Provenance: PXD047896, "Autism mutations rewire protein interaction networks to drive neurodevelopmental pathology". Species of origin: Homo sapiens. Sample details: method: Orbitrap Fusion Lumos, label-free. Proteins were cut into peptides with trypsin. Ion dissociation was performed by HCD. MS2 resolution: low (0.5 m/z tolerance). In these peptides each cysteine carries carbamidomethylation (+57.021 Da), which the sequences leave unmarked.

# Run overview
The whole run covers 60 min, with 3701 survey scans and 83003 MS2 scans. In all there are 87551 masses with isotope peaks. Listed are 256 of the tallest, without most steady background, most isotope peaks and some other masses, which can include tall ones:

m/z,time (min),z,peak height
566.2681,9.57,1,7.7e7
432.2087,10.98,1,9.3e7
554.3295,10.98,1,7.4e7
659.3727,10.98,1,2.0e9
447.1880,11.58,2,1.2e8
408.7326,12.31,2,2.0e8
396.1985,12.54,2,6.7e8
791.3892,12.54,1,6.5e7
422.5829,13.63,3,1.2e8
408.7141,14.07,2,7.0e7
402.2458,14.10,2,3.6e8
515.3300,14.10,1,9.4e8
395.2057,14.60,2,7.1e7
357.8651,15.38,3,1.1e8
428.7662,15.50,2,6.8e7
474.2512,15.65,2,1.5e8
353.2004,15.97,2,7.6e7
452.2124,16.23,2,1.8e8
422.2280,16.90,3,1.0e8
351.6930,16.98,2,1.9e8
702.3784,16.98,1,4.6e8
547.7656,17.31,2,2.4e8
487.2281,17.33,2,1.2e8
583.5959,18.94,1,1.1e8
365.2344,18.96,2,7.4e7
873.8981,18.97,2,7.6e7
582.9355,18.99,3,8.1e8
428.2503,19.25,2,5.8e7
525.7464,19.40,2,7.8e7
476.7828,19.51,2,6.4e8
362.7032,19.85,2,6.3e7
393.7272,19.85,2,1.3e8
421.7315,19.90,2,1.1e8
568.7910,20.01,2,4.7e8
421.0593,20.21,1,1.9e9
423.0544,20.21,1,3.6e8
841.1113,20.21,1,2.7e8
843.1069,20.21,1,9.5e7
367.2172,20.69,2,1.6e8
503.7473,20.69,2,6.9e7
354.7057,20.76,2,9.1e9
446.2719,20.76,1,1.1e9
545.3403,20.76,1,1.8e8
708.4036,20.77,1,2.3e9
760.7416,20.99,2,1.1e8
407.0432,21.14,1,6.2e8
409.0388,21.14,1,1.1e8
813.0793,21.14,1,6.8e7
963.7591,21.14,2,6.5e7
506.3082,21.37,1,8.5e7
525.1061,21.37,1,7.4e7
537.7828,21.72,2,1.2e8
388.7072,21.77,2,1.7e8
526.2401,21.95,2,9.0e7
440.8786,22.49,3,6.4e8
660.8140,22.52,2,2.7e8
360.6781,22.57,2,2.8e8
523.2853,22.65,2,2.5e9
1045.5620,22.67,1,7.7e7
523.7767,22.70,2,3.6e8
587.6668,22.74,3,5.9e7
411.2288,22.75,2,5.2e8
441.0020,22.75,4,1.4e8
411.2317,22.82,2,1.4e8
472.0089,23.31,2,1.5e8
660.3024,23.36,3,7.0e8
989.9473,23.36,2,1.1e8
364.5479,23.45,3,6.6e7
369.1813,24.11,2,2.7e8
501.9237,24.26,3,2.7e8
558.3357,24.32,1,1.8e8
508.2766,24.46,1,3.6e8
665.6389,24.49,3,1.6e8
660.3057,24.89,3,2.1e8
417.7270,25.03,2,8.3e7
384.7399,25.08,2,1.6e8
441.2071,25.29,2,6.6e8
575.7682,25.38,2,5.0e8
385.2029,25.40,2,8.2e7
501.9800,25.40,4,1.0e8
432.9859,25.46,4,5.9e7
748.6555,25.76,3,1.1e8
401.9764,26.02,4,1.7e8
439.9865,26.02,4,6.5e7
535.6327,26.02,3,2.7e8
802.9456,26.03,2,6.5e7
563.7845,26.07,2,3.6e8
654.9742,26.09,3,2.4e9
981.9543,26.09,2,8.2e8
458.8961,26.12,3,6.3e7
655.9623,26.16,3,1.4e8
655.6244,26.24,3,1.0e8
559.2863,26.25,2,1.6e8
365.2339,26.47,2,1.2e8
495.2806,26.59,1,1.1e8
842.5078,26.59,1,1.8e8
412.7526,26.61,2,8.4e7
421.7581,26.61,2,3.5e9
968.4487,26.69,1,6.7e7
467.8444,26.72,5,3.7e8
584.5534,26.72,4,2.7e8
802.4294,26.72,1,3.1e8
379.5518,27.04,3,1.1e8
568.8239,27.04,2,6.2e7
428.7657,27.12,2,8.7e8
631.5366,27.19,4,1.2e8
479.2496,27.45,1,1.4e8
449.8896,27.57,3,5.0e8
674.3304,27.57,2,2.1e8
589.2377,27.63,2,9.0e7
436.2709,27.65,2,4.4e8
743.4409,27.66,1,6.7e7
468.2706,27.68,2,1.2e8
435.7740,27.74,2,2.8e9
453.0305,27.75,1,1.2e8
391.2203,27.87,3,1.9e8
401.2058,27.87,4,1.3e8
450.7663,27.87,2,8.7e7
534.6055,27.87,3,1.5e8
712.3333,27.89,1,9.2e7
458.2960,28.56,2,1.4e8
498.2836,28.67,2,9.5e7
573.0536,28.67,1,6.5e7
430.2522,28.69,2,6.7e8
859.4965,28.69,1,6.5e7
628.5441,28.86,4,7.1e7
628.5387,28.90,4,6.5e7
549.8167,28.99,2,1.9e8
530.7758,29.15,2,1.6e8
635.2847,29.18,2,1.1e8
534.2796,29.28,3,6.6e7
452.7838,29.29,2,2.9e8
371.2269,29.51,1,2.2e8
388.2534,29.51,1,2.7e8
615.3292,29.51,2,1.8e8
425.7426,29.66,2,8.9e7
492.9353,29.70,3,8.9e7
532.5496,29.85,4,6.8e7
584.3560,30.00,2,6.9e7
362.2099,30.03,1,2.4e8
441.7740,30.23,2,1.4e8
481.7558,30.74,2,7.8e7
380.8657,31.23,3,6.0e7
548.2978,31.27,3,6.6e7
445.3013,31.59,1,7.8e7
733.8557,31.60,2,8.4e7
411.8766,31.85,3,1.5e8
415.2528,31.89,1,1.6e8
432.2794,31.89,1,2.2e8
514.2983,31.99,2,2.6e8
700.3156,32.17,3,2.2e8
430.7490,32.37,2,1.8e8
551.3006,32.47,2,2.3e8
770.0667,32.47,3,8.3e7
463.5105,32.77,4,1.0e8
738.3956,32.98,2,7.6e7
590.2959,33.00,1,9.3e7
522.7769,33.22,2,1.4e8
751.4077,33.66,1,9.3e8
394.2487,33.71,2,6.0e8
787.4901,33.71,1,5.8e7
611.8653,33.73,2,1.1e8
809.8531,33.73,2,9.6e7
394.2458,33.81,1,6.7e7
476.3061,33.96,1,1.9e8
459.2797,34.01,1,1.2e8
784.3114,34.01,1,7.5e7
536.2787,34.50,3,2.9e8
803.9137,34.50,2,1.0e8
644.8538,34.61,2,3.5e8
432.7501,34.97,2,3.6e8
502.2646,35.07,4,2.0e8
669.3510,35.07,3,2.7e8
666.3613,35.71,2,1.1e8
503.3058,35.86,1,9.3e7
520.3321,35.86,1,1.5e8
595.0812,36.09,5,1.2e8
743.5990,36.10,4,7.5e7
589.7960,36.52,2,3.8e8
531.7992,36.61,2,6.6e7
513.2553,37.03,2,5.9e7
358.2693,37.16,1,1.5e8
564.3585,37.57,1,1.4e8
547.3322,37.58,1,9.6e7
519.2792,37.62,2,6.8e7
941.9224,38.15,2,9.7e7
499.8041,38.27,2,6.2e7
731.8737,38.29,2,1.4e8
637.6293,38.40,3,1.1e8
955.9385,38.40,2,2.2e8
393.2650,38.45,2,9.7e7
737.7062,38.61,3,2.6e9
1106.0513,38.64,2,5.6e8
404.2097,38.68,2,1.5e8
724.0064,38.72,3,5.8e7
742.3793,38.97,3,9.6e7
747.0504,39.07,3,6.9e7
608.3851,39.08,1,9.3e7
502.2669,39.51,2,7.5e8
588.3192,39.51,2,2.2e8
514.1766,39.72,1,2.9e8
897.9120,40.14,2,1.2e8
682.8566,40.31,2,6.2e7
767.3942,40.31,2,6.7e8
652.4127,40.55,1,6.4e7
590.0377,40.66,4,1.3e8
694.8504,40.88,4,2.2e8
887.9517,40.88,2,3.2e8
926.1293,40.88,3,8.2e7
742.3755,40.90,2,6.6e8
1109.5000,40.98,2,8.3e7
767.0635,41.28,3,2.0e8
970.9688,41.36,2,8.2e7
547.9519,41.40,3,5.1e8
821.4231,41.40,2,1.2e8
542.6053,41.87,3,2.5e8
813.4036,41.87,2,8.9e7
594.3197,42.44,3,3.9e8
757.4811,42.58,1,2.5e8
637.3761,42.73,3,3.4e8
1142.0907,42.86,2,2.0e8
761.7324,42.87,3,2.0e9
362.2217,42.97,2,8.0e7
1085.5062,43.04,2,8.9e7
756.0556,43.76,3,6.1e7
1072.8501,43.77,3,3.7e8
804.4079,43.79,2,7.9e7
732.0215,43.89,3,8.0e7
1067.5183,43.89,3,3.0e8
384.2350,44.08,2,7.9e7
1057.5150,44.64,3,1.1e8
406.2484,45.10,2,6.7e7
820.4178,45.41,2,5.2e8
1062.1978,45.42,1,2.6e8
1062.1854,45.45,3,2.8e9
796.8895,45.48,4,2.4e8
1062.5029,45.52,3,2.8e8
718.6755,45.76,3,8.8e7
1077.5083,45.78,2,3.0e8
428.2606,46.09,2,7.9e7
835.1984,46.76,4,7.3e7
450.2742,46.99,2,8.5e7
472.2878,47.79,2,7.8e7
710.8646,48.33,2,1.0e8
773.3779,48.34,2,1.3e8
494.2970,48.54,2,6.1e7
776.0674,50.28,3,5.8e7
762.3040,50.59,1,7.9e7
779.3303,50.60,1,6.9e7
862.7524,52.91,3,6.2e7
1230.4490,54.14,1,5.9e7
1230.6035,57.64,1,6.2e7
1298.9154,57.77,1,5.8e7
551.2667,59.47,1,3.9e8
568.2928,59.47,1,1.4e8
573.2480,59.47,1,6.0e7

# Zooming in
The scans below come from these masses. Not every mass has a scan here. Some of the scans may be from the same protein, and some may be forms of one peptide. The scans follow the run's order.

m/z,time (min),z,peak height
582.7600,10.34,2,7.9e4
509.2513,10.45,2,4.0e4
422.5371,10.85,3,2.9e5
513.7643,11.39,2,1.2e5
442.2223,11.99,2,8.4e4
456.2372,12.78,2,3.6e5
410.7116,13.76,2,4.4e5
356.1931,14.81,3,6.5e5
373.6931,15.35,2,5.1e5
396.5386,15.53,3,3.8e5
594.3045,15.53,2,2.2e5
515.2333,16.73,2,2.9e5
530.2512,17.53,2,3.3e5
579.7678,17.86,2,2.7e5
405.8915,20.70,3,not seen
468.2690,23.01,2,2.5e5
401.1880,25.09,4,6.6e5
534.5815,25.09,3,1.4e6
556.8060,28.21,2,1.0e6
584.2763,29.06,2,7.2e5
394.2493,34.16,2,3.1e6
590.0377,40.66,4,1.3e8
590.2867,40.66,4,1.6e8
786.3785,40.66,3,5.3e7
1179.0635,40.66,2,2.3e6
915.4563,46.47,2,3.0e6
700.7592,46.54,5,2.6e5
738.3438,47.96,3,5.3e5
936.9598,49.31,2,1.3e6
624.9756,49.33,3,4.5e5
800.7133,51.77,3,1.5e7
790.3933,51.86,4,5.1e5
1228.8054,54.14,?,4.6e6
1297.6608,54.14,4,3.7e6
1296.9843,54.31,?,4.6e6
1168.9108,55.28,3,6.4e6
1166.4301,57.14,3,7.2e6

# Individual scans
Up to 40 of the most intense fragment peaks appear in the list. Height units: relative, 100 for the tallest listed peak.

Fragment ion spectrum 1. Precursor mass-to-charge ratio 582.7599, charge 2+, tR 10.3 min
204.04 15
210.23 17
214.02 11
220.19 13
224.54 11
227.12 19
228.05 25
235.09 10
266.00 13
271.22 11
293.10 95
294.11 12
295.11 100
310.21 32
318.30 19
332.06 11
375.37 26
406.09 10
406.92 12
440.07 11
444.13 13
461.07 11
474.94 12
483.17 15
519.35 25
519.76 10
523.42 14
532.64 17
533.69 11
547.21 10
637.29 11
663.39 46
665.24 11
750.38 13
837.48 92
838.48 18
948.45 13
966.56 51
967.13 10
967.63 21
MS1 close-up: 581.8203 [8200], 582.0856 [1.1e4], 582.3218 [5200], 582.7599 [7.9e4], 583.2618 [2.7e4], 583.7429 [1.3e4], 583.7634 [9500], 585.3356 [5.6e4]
Best match: TPESSGSGSGGGGK
Confidence: 99%
Protein: Zinc finger protein 703 (ZNF703, Q9H7S9)
Fragment assignments:
y11: 837.48
y12: 966.56
y9: 663.39
b3-H2O: 310.21
y5: 375.37
y7: 519.35
y4: 318.30
y11 13C: 838.48
y10: 750.38
y12-H2O: 948.45

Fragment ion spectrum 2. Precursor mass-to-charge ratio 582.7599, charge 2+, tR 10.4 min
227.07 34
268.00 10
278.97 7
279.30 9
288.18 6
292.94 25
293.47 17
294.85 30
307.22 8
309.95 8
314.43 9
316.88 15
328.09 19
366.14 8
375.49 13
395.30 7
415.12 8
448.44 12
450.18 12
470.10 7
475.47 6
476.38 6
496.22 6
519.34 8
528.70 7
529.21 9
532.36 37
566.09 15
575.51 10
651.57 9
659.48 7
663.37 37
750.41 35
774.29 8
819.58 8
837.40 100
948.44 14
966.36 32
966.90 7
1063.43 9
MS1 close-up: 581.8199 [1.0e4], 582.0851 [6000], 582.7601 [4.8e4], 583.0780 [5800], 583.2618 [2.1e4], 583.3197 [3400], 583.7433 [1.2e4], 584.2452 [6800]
Same precursor as scan 1 and at about the same time. The peaks in common include scan 1's y7, y9, y10, y11 and y12.
Best match: TPESSGSGSGGGGK
Confidence: 99%
Protein: Zinc finger protein 703 (ZNF703, Q9H7S9)
Fragment assignments:
y11: 837.40
y13++: 532.36
y9: 663.37
y10: 750.41
y12: 966.36
y8-H2O++: 294.85
b3: 328.09
y12-H2O: 948.44
y13: 1063.43
b4: 415.12
b3-H2O: 309.95
y7: 519.34

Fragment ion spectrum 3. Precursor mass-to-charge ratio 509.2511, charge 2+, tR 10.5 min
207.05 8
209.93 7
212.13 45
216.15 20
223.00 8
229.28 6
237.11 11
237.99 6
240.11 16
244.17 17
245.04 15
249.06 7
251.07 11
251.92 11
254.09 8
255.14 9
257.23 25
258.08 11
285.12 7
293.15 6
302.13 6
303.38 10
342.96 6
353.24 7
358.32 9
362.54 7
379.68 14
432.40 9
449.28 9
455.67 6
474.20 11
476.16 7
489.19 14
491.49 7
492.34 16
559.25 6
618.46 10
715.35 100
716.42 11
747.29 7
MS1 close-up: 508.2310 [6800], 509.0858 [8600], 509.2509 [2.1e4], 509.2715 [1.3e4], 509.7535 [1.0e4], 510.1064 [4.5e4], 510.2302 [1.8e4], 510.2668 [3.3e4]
Best match: SSKPEGEAGR
Confidence: 95%
Protein: Signal-induced proliferation-associated 1-like protein 3 (SIPA1L3, O60292)
Fragment assignments:
y7: 715.35
y5: 489.19
y7 13C: 716.42
y3 or b3: 303.38
y6: 618.46
y4: 432.40
y7++ or b7++: 358.32

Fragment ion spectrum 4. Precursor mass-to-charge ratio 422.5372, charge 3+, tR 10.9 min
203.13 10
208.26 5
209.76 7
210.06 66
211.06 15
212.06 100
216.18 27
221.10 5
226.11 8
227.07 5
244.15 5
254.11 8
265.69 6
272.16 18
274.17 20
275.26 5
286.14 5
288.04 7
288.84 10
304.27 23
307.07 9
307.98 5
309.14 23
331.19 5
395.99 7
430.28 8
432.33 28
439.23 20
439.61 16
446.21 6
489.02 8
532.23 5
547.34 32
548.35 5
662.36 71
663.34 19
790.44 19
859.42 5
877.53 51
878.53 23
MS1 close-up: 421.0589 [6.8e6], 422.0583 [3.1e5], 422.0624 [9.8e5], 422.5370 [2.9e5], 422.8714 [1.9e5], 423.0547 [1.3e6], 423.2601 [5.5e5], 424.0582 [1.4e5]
Best match: DSSVSKDDKER
Confidence: 99%
Protein: Autism susceptibility gene 2 protein (AUTS2, Q8WXX7)
Fragment assignments:
y5: 662.36
y7: 877.53
y4: 547.34
y3: 432.33
y7 13C: 878.53
y2: 304.27
y7++: 439.23
y4++: 274.17
y6: 790.44
y5 13C: 663.34
b3-H2O: 272.16
b2: 203.13
y7-H2O++: 430.28
y8++: 489.02
y6++: 395.99
y9++: 532.23
y4 13C: 548.35
y2-H2O: 286.14

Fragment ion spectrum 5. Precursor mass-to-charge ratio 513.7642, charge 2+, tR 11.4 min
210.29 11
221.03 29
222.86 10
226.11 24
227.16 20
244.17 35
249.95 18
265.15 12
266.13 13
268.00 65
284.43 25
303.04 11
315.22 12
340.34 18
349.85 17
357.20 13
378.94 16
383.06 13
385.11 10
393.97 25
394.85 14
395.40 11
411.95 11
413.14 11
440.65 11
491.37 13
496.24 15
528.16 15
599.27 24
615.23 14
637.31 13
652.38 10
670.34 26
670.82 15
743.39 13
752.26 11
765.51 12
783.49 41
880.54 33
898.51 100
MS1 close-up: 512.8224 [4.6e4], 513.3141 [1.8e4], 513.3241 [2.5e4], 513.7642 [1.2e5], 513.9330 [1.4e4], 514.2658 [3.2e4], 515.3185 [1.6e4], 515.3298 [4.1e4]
Best match: KDLAADEHK
Confidence: 99%
Protein: Autism susceptibility gene 2 protein (AUTS2, Q8WXX7)
Fragment assignments:
y8: 898.51
y7: 783.49
b2: 244.17
b8: 880.54
y6: 670.34
y5: 599.27
b2-H2O: 226.11
y4: 528.16
y2-H2O: 266.13
b3: 357.20
b7: 743.39
y6-H2O: 652.38

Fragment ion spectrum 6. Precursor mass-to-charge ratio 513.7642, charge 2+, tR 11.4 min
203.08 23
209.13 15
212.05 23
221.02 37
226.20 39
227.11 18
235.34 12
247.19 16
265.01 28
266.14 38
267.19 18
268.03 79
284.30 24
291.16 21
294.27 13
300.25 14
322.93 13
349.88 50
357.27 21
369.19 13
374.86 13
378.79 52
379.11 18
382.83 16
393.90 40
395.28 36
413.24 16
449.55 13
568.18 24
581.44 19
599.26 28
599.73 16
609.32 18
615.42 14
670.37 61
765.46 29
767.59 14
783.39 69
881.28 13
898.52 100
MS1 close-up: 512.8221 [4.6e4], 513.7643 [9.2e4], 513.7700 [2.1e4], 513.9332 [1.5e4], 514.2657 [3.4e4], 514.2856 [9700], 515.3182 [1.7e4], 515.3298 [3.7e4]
The same precursor as scan 5 and at about the same time. Shared peaks include that scan's b3, y5, y6, y7 and y8.
Best match: KDLAADEHK
Confidence: 99%
Protein: Autism susceptibility gene 2 protein (AUTS2, Q8WXX7)
Fragment assignments:
y8: 898.52
y7: 783.39
y6: 670.37
b2-H2O: 226.20
y2-H2O: 266.14
y7-H2O: 765.46
y5: 599.26
y4++: 265.01
y2: 284.30
b3: 357.27
y3: 413.24
y5++: 300.25

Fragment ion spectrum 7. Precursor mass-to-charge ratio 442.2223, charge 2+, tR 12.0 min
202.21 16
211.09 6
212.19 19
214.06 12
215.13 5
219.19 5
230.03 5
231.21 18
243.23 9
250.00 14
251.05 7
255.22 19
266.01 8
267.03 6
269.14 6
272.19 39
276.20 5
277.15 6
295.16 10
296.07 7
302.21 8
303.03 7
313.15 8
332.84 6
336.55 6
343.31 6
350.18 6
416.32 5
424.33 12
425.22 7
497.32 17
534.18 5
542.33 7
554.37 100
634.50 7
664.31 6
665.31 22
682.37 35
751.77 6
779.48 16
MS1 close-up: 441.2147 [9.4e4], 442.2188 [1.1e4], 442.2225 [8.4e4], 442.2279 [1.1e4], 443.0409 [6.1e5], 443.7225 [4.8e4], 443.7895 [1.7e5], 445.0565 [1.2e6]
Best match: NSQGGPAPR
Confidence: 99%
Protein: Trinucleotide repeat-containing gene 6B protein (TNRC6B, Q9UPQ9)
Fragment assignments:
y6: 554.37
y2: 272.19
y7: 682.37
y7-NH3: 665.31
y2-NH3: 255.22
y5: 497.32
b2: 202.21
a3: 302.21
b3-NH3: 313.15
y3: 343.31

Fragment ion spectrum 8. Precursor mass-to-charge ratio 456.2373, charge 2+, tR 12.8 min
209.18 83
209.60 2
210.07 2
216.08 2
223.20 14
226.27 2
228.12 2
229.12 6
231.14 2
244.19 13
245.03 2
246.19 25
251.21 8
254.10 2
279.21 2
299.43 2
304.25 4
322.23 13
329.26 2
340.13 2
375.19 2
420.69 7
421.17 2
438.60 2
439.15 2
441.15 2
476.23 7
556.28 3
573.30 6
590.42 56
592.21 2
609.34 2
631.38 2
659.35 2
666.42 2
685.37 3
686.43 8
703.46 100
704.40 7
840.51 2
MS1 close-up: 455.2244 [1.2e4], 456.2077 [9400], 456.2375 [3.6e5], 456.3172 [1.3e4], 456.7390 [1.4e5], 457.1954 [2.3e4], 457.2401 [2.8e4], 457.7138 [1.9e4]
Best match: AHLNTEAR
Confidence: 99%
Protein: Autism susceptibility gene 2 protein (AUTS2, Q8WXX7)
Fragment assignments:
y6: 703.46
b2: 209.18
y5: 590.42
y2: 246.19
b3: 322.23
y6-NH3: 686.43
y4: 476.23
y7++: 420.69
y6 13C: 704.40
y5-NH3: 573.30
y2-NH3: 229.12
b3-H2O: 304.25
y6-H2O: 685.37
y2-H2O: 228.12
y3: 375.19

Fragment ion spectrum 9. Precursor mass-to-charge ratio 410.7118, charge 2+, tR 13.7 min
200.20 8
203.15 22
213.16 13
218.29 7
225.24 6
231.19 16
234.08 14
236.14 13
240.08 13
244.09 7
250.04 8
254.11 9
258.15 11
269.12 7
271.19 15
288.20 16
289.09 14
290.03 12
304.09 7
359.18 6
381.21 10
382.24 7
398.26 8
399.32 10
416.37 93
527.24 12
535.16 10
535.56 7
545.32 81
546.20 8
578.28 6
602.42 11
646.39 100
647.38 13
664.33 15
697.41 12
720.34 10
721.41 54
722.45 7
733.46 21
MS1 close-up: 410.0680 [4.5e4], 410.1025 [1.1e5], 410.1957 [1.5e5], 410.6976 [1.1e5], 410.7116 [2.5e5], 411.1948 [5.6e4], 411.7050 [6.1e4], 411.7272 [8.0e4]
Best match: SSTEQIR
Confidence: 99%
Protein: Autism susceptibility gene 2 protein (AUTS2, Q8WXX7) (or a close relative)
Fragment assignments:
y5: 646.39
y3: 416.37
y4: 545.32
y6: 733.46
y2: 288.20
y2-NH3: 271.19
y5 13C: 647.38
b3-H2O: 258.15
y3-NH3: 399.32
y4 13C: 546.20
y3-H2O: 398.26

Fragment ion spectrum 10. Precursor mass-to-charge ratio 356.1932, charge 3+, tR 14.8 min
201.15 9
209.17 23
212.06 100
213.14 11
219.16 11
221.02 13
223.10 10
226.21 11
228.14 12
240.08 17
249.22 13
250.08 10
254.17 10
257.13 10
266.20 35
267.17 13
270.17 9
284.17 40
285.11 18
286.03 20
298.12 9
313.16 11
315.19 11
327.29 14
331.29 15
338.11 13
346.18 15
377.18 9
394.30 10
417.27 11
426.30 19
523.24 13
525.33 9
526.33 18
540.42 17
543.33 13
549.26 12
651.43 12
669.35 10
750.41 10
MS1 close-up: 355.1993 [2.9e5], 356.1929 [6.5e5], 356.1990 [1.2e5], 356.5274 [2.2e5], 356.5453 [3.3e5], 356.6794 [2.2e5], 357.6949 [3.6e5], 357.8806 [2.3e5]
Best match: not identified

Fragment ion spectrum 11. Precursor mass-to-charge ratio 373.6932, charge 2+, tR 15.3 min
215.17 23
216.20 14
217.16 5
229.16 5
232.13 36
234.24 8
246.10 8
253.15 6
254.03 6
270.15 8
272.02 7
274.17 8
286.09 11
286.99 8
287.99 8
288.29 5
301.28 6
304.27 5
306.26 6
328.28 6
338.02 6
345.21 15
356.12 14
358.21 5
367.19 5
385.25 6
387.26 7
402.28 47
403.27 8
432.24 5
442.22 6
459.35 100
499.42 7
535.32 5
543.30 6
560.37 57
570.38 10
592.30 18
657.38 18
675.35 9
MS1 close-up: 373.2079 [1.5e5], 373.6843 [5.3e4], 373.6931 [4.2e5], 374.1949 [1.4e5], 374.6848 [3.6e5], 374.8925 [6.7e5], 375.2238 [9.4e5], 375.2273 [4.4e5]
Best match: ADTGGLGR
Confidence: 99%
Protein: Retinoblastoma-like protein 2 (RBL2, Q08999)
Fragment assignments:
y5: 459.35
y6: 560.37
y4: 402.28
y2: 232.13
y2-NH3: 215.17
y7-H2O: 657.38
y3 or b4: 345.21
y7: 675.35
y4 13C: 403.27
b3-H2O: 270.15
y5-NH3: 442.22
y6-NH3: 543.30
b3: 288.29

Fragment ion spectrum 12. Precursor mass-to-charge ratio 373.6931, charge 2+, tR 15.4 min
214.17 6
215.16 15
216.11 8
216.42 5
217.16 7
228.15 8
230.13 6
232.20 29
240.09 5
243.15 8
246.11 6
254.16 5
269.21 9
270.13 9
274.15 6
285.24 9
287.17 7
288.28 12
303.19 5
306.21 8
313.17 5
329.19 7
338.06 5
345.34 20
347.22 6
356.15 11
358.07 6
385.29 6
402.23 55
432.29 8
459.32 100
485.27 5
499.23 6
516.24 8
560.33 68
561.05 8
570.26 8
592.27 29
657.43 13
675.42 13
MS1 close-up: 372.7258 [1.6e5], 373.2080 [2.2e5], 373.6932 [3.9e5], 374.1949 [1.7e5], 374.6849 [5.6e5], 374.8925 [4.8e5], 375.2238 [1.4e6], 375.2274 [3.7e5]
Same precursor as scan 11 and at about the same time. Shared peaks include scan 11's b3, y2, y5, y6 and y7.
Best match: ADTGGLGR
Confidence: 99%
Protein: Retinoblastoma-like protein 2 (RBL2, Q08999)
Fragment assignments:
y5: 459.32
y6: 560.33
y4 or b5: 402.23
y2: 232.20
y3: 345.34
y2-NH3: 215.16
y7: 675.42
y7-H2O: 657.43
b3: 288.28
b3-H2O: 270.13
y2-H2O: 214.17
y4-NH3: 385.29

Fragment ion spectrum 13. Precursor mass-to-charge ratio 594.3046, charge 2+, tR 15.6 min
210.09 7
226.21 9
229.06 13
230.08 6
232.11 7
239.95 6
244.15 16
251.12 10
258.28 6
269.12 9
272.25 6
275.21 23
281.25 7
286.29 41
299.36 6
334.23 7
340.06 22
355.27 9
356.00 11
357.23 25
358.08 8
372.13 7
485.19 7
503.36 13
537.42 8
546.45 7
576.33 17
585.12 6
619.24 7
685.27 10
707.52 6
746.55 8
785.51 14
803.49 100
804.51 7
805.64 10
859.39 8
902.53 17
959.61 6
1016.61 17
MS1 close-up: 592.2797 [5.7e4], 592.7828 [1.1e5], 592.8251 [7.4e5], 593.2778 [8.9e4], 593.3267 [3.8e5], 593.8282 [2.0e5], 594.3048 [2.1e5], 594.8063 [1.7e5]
Best match: NGGGVGGGELDKK
Confidence: 99%
Protein: Zinc finger protein 703 (ZNF703, Q9H7S9)
Fragment assignments:
y8: 803.49
b4: 286.29
a5: 357.23
y2: 275.21
y9: 902.53
y11: 1016.61
y8-H2O: 785.51
b3: 229.06
y4: 503.36
b9: 685.27
b4-NH3: 269.12
y7: 746.55
y12++: 537.42
y8 13C: 804.51
y10: 959.61

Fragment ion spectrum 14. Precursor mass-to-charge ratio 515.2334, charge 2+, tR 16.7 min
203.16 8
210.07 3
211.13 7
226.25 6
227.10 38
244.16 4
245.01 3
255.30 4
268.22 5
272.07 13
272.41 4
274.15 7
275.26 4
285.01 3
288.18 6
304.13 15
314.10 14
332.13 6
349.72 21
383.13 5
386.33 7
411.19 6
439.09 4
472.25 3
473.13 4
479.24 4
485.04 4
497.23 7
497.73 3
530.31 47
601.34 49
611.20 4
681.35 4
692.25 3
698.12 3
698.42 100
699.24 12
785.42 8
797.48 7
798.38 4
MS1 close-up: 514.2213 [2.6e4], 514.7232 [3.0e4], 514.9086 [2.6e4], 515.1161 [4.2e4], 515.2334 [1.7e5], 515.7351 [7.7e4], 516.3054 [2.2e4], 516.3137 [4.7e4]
Best match: (ac)-SDSPAGSNPR
Confidence: 99%
Protein: Zinc finger protein 703 (ZNF703, Q9H7S9)
Fragment assignments:
y7: 698.42
y6: 601.34
y5: 530.31
b2-H2O: 227.10
y7++: 349.72
a3: 304.13
b3-H2O: 314.10
y2: 272.07
y7 13C: 699.24
y8: 785.42
y3: 386.33
b3: 332.13
b4-H2O: 411.19
y4: 473.13
y7-NH3: 681.35
a5: 472.25

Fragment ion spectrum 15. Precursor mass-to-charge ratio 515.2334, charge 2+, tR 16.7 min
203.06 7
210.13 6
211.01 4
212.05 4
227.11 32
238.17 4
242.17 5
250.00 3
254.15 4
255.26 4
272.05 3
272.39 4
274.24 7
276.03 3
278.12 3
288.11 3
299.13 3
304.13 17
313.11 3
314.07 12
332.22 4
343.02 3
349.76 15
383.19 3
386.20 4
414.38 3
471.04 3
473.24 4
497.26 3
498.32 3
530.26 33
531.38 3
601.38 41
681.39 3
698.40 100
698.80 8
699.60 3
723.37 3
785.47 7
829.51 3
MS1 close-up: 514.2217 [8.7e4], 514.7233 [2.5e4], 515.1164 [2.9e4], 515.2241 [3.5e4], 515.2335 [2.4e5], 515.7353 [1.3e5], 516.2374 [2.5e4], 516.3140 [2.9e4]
Same precursor as scan 14 and at about the same time. The peaks in common include that scan's y2, y3, y4, y5, y6, y7, y7++ and y8.
Best match: (ac)-SDSPAGSNPR
Confidence: 99%
Protein: Zinc finger protein 703 (ZNF703, Q9H7S9)
Fragment assignments:
y7: 698.40
y6: 601.38
y5: 530.26
b2-H2O: 227.11
a3: 304.13
y7++: 349.76
b3-H2O: 314.07
y8: 785.47
y2: 272.39
y3: 386.20
y4: 473.24
y2-H2O: 254.15
b3: 332.22
y7-NH3: 681.39
y5 13C: 531.38

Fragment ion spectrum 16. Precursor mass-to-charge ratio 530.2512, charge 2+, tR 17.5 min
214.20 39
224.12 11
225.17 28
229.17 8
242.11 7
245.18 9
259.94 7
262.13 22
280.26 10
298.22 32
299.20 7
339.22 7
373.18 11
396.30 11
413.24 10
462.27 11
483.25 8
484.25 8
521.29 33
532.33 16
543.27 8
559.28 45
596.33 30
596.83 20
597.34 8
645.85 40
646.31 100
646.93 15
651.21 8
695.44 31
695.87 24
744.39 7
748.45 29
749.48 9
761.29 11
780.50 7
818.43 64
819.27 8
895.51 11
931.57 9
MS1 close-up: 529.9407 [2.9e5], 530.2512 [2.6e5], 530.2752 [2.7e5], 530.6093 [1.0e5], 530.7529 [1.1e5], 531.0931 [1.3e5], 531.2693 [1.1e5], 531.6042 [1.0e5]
Best match: QLGDSPAEDK
Confidence: 99%
Protein: Zinc finger protein 703 (ZNF703, Q9H7S9)
Fragment assignments:
y6: 646.31
y8: 818.43
y5: 559.28
a2: 214.20
p-H2O++: 521.29
b2-NH3: 225.17
y2: 262.13
y7: 761.29
b4-H2O: 396.30
b2-H2O: 224.12
y4: 462.27
y3-H2O: 373.18
y5++: 280.26
y9: 931.57
y2-NH3: 245.18
b5-H2O: 483.25
y8 13C: 819.27
b3: 299.20
b8-H2O: 780.50
b2: 242.11
y7-NH3: 744.39

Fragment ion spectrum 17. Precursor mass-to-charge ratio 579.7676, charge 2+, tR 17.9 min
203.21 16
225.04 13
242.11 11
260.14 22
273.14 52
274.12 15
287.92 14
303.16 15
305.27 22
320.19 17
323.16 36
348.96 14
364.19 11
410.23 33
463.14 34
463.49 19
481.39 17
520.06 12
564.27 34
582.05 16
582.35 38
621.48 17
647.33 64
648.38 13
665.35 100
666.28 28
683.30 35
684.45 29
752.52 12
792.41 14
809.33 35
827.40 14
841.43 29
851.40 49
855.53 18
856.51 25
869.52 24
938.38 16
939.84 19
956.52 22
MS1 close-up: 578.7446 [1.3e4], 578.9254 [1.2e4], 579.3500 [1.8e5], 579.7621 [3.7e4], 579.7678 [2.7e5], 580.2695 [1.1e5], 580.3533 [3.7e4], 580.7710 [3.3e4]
Best match: no reliable match

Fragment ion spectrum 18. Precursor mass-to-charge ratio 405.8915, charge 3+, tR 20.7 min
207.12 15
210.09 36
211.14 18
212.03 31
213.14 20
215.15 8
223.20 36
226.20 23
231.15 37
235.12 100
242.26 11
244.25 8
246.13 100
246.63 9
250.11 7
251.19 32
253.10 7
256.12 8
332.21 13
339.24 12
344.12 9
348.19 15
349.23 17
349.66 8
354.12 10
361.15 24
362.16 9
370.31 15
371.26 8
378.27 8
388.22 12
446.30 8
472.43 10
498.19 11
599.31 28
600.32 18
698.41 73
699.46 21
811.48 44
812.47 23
Best match: GIPHLVTHDAR
Confidence: 90%
Protein: Small ribosomal subunit protein eS4, X isoform (RPS4X, P62701) (or a close relative)
Fragment assignments:
y2: 246.13
y6: 698.41
y7: 811.48
y5: 599.31
y3: 361.15
y7 13C: 812.47
y6 13C: 699.46
b10+++: 348.19
y4: 498.19
y6++: 349.66

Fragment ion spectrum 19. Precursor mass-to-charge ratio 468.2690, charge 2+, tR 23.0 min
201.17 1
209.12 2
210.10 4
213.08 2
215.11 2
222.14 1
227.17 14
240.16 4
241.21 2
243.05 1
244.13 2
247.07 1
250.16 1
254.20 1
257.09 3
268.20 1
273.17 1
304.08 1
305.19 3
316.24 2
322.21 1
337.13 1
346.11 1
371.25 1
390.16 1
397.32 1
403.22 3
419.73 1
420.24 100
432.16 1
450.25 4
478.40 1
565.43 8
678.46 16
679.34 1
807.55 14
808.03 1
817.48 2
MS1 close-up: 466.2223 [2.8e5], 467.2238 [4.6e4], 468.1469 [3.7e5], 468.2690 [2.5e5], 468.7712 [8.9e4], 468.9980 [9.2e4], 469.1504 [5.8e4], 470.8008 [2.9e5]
Best match: KELSGVFR
Confidence: 90%
Fragment assignments:
y6: 678.46
y7: 807.55
y5: 565.43
b2-H2O: 240.16
y3-H2O: 403.22
y2-NH3: 305.19
y6 13C: 679.34

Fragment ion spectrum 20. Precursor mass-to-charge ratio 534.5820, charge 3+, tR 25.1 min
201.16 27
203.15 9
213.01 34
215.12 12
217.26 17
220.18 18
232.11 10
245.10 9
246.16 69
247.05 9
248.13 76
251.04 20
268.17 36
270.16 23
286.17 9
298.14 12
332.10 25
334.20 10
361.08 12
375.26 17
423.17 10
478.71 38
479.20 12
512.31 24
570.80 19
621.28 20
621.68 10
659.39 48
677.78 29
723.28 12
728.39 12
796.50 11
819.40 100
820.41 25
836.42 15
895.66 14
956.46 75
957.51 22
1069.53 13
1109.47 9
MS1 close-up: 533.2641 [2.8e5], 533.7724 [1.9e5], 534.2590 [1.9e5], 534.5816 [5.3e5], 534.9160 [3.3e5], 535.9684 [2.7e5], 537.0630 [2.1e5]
Best match: SCLTAIHCFHEAR
Confidence: 99%
Protein: Tastin (TROAP, Q12815)
Fragment assignments:
y6: 819.40
b2: 248.13
y7: 956.46
y2: 246.16
y5: 659.39
y7++: 478.71
y11++: 677.78
y6 13C: 820.41
y4: 512.31
y7 13C: 957.51
y10++: 621.28
y9++: 570.80
a2: 220.18
y3: 375.26
y8: 1069.53
b3: 361.08

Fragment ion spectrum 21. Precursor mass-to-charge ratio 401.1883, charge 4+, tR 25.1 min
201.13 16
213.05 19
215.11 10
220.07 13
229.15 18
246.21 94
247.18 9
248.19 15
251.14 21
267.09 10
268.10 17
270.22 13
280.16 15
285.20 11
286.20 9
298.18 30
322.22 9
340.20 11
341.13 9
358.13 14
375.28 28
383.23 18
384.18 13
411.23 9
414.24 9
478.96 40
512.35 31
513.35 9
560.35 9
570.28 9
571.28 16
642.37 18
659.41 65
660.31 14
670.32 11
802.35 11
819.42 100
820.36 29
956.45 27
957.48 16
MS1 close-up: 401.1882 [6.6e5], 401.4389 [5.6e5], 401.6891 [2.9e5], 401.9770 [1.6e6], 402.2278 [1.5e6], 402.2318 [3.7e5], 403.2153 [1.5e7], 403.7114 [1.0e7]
Same neutral mass as scan 20, in a different charge state and at about the same time. Shared peaks include that scan's b2, y2, y3, y4, y5, y6, y7 and y7++.
Best match: SCLTAIHCFHEAR
Confidence: 99%
Protein: Tastin (TROAP, Q12815)
Fragment assignments:
y6: 819.42
y2: 246.21
y5: 659.41
y7++: 478.96
y4: 512.35
y6 13C: 820.36
y3: 375.28
y7: 956.45
y5-NH3: 642.37
b7-H2O++: 383.23
y7 13C: 957.48
b2: 248.19
y5 13C: 660.31
a2: 220.07
y4 13C: 513.35

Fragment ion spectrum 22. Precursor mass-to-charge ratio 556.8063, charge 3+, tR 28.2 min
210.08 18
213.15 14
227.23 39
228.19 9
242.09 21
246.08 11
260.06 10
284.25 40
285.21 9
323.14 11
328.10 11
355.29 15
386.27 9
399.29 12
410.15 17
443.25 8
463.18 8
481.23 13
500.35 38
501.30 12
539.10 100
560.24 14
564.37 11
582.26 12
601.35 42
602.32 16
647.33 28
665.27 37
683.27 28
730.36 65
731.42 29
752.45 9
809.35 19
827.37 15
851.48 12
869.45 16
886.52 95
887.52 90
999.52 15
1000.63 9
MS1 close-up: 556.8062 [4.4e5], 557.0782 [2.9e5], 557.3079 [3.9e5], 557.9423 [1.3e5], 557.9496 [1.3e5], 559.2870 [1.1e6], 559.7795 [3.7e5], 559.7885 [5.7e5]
Best match: unassigned

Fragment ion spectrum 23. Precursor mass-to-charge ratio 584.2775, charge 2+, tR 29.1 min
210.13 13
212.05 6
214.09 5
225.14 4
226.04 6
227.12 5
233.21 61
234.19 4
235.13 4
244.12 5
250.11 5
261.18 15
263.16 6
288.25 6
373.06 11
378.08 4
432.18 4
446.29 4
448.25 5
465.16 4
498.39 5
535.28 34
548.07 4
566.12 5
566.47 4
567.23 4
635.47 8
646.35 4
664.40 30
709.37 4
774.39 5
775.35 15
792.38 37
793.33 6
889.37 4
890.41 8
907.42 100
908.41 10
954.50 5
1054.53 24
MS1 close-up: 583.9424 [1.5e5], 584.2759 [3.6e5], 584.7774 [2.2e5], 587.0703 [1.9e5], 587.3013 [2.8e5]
Best match: LFDQESCIR
Confidence: 99%
Protein: Tastin (TROAP, Q12815)
Fragment assignments:
y7: 907.42
a2: 233.21
y6: 792.38
y4: 535.28
y5: 664.40
y8: 1054.53
b2: 261.18
y6-NH3: 775.35
y7 13C: 908.41
y7-NH3: 890.41
y2: 288.25
y6 13C: 793.33
b2-NH3: 244.12
y6-H2O: 774.39
y3: 448.25
y5-H2O: 646.35
y7-H2O: 889.37

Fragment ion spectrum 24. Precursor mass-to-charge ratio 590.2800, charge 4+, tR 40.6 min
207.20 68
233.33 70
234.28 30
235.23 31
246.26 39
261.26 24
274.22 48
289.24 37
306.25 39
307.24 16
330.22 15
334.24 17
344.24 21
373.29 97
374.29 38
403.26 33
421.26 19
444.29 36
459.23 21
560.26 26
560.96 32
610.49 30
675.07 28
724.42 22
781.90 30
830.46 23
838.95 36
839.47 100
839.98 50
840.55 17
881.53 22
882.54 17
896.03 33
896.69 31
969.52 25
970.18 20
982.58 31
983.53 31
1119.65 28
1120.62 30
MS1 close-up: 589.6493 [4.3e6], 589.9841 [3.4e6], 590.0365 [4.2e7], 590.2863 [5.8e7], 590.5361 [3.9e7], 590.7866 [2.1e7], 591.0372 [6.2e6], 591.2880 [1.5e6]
Best match: FSWFIDDVEVHTAQ(deam)THAPEK
Confidence: 85%
Fragment assignments:
y3: 373.29
a2: 207.20
b14++: 838.95
y4: 444.29
y16++: 896.03
b3-H2O: 403.26
y10++: 560.96
y9: 983.53
b2: 235.23
y10: 1120.62
y14++: 781.90
y11++: 610.49
y12++: 675.07
y15+++: 560.26
y17++: 969.52
y13++: 724.42
b3: 421.26
y8: 882.54

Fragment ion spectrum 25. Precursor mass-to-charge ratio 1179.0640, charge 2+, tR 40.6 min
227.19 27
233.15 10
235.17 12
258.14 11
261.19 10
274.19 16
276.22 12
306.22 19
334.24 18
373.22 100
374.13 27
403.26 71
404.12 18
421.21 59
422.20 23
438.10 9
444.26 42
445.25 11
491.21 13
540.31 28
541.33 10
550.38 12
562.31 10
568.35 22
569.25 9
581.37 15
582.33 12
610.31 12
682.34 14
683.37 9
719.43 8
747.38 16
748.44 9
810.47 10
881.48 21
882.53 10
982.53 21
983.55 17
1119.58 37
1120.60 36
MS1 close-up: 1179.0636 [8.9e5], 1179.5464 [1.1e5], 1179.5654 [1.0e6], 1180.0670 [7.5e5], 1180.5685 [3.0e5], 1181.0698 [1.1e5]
Against scan 24, this peptide measures about 0.98 Da lighter. Recurring here: that scan's b2, b3, y3 and y4.
Best match: FSWFIDDVEVHTAQTHAPEK
Confidence: 99%
Fragment assignments:
y3: 373.22
b3-H2O: 403.26
b3: 421.21
y4: 444.26
y10: 1119.58
a4: 540.31
y3 13C: 374.13
b3 13C: 422.20
b4: 568.35
y9: 982.53
y8: 881.48
b3-H2O 13C: 404.12
y9 13C: 983.55
y5: 581.37
y6: 682.34
b4-H2O: 550.38
y2: 276.22
b2: 235.17
y4 13C: 445.25
y2-H2O: 258.14
y7: 810.47
y8 13C: 882.53
b4 13C: 569.25

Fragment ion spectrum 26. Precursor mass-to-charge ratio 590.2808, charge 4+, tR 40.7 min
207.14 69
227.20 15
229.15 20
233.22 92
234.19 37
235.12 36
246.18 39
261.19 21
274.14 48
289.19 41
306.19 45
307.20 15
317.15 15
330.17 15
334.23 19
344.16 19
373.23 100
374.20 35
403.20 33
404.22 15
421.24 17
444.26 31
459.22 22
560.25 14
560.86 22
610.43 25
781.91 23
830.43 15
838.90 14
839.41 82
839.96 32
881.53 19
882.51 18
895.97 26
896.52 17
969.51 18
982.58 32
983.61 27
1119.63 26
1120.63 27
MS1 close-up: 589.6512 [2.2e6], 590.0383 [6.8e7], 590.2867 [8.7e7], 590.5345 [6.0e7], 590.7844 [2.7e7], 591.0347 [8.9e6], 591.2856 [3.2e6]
The same precursor as scan 24 and at about the same time. The peaks in common include that scan's y3, y4, y10, y10++, y11++, y14++, y16++ and y17++.
Best match: FSWFIDDVEVHTAQ(deam)THAPEK
Confidence: 85%
Fragment assignments:
y3: 373.23
a2: 207.14
y3 13C: 374.20
b3-H2O: 403.20
y4: 444.26
y10: 1120.63
y16++: 895.97
y11++: 610.43
y14++: 781.91
y10++: 560.86
y17++: 969.51
b3: 421.24
b14++: 838.90

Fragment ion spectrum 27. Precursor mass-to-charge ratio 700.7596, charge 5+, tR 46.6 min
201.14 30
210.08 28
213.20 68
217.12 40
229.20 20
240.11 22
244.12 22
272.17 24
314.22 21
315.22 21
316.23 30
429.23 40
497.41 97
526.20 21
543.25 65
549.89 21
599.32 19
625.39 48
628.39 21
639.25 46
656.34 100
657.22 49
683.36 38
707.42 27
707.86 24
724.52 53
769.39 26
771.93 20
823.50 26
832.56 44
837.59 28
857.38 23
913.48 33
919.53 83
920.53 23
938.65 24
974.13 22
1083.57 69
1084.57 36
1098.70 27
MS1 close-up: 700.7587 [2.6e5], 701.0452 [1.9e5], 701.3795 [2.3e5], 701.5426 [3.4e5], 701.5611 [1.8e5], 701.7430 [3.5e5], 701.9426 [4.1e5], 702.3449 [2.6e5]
Best match: VIPSEDNLISEVEKDASMEDTVCTIVKPKPR
Confidence: 99%
Protein: Phosphatidate phosphatase LPIN2 (LPIN2, Q92539)
Fragment assignments:
y4: 497.41
b2: 213.20
y6: 724.52
y5: 625.39
y7: 837.59
y12++ or y6-NH3: 707.42
y9: 1098.70
y8: 938.65
y2: 272.17
y17++: 974.13
b5: 526.20
y9++: 549.89
y13++: 771.93
y10++ or b11++: 599.32

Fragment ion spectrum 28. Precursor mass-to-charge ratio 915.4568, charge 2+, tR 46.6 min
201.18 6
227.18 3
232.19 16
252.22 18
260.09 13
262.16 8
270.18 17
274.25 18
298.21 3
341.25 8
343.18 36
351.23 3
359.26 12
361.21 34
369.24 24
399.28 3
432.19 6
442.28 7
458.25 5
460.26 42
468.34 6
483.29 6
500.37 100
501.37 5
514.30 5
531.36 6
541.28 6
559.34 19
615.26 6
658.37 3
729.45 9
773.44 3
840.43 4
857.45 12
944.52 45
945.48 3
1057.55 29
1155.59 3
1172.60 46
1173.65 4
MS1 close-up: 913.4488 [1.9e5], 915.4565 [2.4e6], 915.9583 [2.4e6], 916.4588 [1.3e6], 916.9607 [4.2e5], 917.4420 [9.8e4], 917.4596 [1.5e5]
Best match: VTCVVVDISQNDPEVR
Confidence: 99%
Fragment assignments:
y4: 500.37
y10: 1172.60
y8: 944.52
b4: 460.26
b3-H2O: 343.18
b3: 361.21
y9: 1057.55
b5: 559.34
y2: 274.25
y7: 857.45
y6: 729.45
b4-H2O: 442.28
b5-H2O: 541.28
a4: 432.19
y4-NH3: 483.29
y5: 615.26
a5: 531.36
b2: 201.18
y4 13C: 501.37
y10 13C: 1173.65
y7-NH3: 840.43
b7: 773.44
b6: 658.37
y8 13C: 945.48
y10-NH3: 1155.59

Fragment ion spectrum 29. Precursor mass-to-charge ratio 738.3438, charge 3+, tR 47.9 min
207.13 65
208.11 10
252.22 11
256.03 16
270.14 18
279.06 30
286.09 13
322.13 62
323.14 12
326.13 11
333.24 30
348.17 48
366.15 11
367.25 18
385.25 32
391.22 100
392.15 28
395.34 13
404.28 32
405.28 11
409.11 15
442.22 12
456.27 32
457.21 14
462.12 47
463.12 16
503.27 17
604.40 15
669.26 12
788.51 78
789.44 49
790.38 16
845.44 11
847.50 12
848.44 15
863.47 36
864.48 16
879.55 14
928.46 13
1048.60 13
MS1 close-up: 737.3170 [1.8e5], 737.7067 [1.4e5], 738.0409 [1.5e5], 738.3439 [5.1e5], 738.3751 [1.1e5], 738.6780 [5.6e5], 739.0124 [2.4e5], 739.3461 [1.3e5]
Best match: none found

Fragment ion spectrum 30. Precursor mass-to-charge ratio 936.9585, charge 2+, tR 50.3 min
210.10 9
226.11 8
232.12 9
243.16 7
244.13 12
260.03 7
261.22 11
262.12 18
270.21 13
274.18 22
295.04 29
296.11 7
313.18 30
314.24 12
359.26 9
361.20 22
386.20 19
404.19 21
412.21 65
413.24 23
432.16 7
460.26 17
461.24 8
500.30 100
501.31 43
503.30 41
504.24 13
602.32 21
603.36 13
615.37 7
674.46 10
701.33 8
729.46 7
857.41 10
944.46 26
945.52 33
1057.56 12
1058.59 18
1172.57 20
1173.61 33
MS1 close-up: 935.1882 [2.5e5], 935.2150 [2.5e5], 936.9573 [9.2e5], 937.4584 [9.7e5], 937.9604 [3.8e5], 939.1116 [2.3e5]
Relative to scan 28, this peptide measures about 43.00 Da heavier. Recurring here: scan 28's y2, y4, y5, y6, y7, y8, y9 and y10. Shifted by that mass: scan 28's b2 to 244.13, b3 to 404.19, b4 to 503.30, b5 to 602.32, b6 to 701.33.
Best match: (carb)-VTCVVVDISQNDPEVR
Confidence: 90%
Fragment assignments:
y4: 500.30
y4 13C: 501.31
b4: 503.30
y8: 944.46
y2: 274.18
b3: 404.19
b5: 602.32
y10: 1172.57
b3-H2O or y3-NH3: 386.20
b4 13C: 504.24
y9: 1057.56
b2: 244.13
y7: 857.41
b6: 701.33
b2-H2O: 226.11
y6: 729.46
y5: 615.37

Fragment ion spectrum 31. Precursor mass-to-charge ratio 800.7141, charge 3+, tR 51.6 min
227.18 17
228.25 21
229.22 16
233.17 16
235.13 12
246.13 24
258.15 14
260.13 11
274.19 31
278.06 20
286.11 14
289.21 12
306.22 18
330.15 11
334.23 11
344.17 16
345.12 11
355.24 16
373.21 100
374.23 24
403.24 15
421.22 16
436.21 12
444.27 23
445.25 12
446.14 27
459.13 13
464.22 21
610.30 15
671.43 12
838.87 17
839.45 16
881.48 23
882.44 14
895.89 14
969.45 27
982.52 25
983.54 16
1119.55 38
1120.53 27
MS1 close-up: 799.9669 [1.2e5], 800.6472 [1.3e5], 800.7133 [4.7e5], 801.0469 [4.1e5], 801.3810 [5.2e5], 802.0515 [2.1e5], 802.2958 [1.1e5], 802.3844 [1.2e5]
Relative to scan 25, this peptide measures about 43.01 Da heavier. The peaks in common include scan 25's y3, y4, y8, y9 and y10. Shifted by that mass: scan 25's b2 to 278.06, b3 to 464.22.
Best match: (carb)-FSWFIDDVEVHTAQTHAPEK
Confidence: 85%
Fragment assignments:
y3: 373.21
y10: 1119.55
b3-H2O: 446.14
y10 13C: 1120.53
y17++: 969.45
y9: 982.52
y3 13C: 374.23
y4: 444.27
y8: 881.48
b3: 464.22
b2: 278.06
y15++: 838.87
y9 13C: 983.54
y3-H2O: 355.24
y11++: 610.30
y16++: 895.89
y8 13C: 882.44
y2-H2O: 258.15
a3: 436.21
b2-H2O: 260.13

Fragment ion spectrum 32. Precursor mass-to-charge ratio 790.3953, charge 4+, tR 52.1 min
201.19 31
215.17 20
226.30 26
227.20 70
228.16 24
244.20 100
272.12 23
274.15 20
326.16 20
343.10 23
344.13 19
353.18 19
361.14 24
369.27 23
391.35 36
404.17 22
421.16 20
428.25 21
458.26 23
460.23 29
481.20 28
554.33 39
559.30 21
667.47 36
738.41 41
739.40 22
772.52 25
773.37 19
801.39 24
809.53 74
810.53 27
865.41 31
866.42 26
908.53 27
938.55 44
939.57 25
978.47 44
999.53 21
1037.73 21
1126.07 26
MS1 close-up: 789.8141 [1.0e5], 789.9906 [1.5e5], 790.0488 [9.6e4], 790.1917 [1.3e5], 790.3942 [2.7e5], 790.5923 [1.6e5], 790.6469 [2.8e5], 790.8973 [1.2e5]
Best match: SQHQGPDDIYLDDLKGLEPEVAALYFPK
Confidence: 90%
Protein: Phosphatidate phosphatase LPIN2 (LPIN2, Q92539)
Fragment assignments:
y2: 244.20
y7: 809.53
y2-NH3: 227.20
b9: 978.47
y6: 738.41
y4: 554.33
y3: 391.35
y5: 667.47
b8: 865.41
b4: 481.20
y7 13C: 810.53
y8: 908.53
b20++: 1126.07
y14-H2O++: 772.52
y6 13C: 739.40
y9: 1037.73
b3: 353.18

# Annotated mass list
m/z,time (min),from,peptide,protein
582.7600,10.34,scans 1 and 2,TPESSGSGSGGGGK,ZNF703
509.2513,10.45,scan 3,SSKPEGEAGR,SIPA1L3
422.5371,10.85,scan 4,DSSVSKDDKER,AUTS2
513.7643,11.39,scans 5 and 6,KDLAADEHK,AUTS2
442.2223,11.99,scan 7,NSQGGPAPR,TNRC6B
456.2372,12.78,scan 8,AHLNTEAR,AUTS2
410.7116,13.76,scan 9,SSTEQIR,AUTS2 (or a close relative)
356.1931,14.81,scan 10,unknown,-
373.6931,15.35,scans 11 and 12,ADTGGLGR,RBL2
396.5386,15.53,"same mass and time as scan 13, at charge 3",NGGGVGGGELDKK,ZNF703
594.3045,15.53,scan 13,NGGGVGGGELDKK,ZNF703
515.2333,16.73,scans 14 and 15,(ac)-SDSPAGSNPR,ZNF703
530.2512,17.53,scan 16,QLGDSPAEDK,ZNF703
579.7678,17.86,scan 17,unknown,-
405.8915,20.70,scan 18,GIPHLVTHDAR,RPS4X (or a close relative)
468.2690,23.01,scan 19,KELSGVFR,-
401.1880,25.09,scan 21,SCLTAIHCFHEAR,TROAP
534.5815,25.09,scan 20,SCLTAIHCFHEAR,TROAP
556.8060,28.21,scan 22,unknown,-
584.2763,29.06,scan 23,LFDQESCIR,TROAP
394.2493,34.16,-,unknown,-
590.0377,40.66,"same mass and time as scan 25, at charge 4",FSWFIDDVEVHTAQTHAPEK,-
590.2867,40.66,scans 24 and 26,FSWFIDDVEVHTAQ(deam)THAPEK,-
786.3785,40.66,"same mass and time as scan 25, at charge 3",FSWFIDDVEVHTAQTHAPEK,-
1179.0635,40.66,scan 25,FSWFIDDVEVHTAQTHAPEK,-
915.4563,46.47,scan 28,VTCVVVDISQNDPEVR,-
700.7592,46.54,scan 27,VIPSEDNLISEVEKDASMEDTVCTIVKPKPR,LPIN2
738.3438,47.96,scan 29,unknown,-
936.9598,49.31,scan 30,(carb)-VTCVVVDISQNDPEVR,-
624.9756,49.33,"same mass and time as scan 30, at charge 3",(carb)-VTCVVVDISQNDPEVR,-
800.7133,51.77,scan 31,(carb)-FSWFIDDVEVHTAQTHAPEK,-
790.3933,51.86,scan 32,SQHQGPDDIYLDDLKGLEPEVAALYFPK,LPIN2
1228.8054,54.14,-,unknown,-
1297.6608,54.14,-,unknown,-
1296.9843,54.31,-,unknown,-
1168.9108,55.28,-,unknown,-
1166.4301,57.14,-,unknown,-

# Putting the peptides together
- Scans 1, 2, 13, 14, 15 and 16: 4 peptides of Zinc finger protein 703 (ZNF703, Q9H7S9). These scans cover residues 2-25, 142-151 and 233-245 of its 590 residues.
- Scans 4, 5, 6, 8 and 9: 4 peptides of Autism susceptibility gene 2 protein (AUTS2, Q8WXX7). These scans cover residues 834-844, 871-885 and 902-910 of its 1259 residues. 1 of the peptides could also come from a close relative.
- Scans 20, 21 and 23: 2 peptides of Tastin (TROAP, Q12815). These scans cover residues 395-403 and 717-729 of its 778 residues.
- Scans 27 and 32: 2 peptides of Phosphatidate phosphatase LPIN2 (LPIN2, Q92539). These scans cover residues 300-330 and 395-422 of its 896 residues.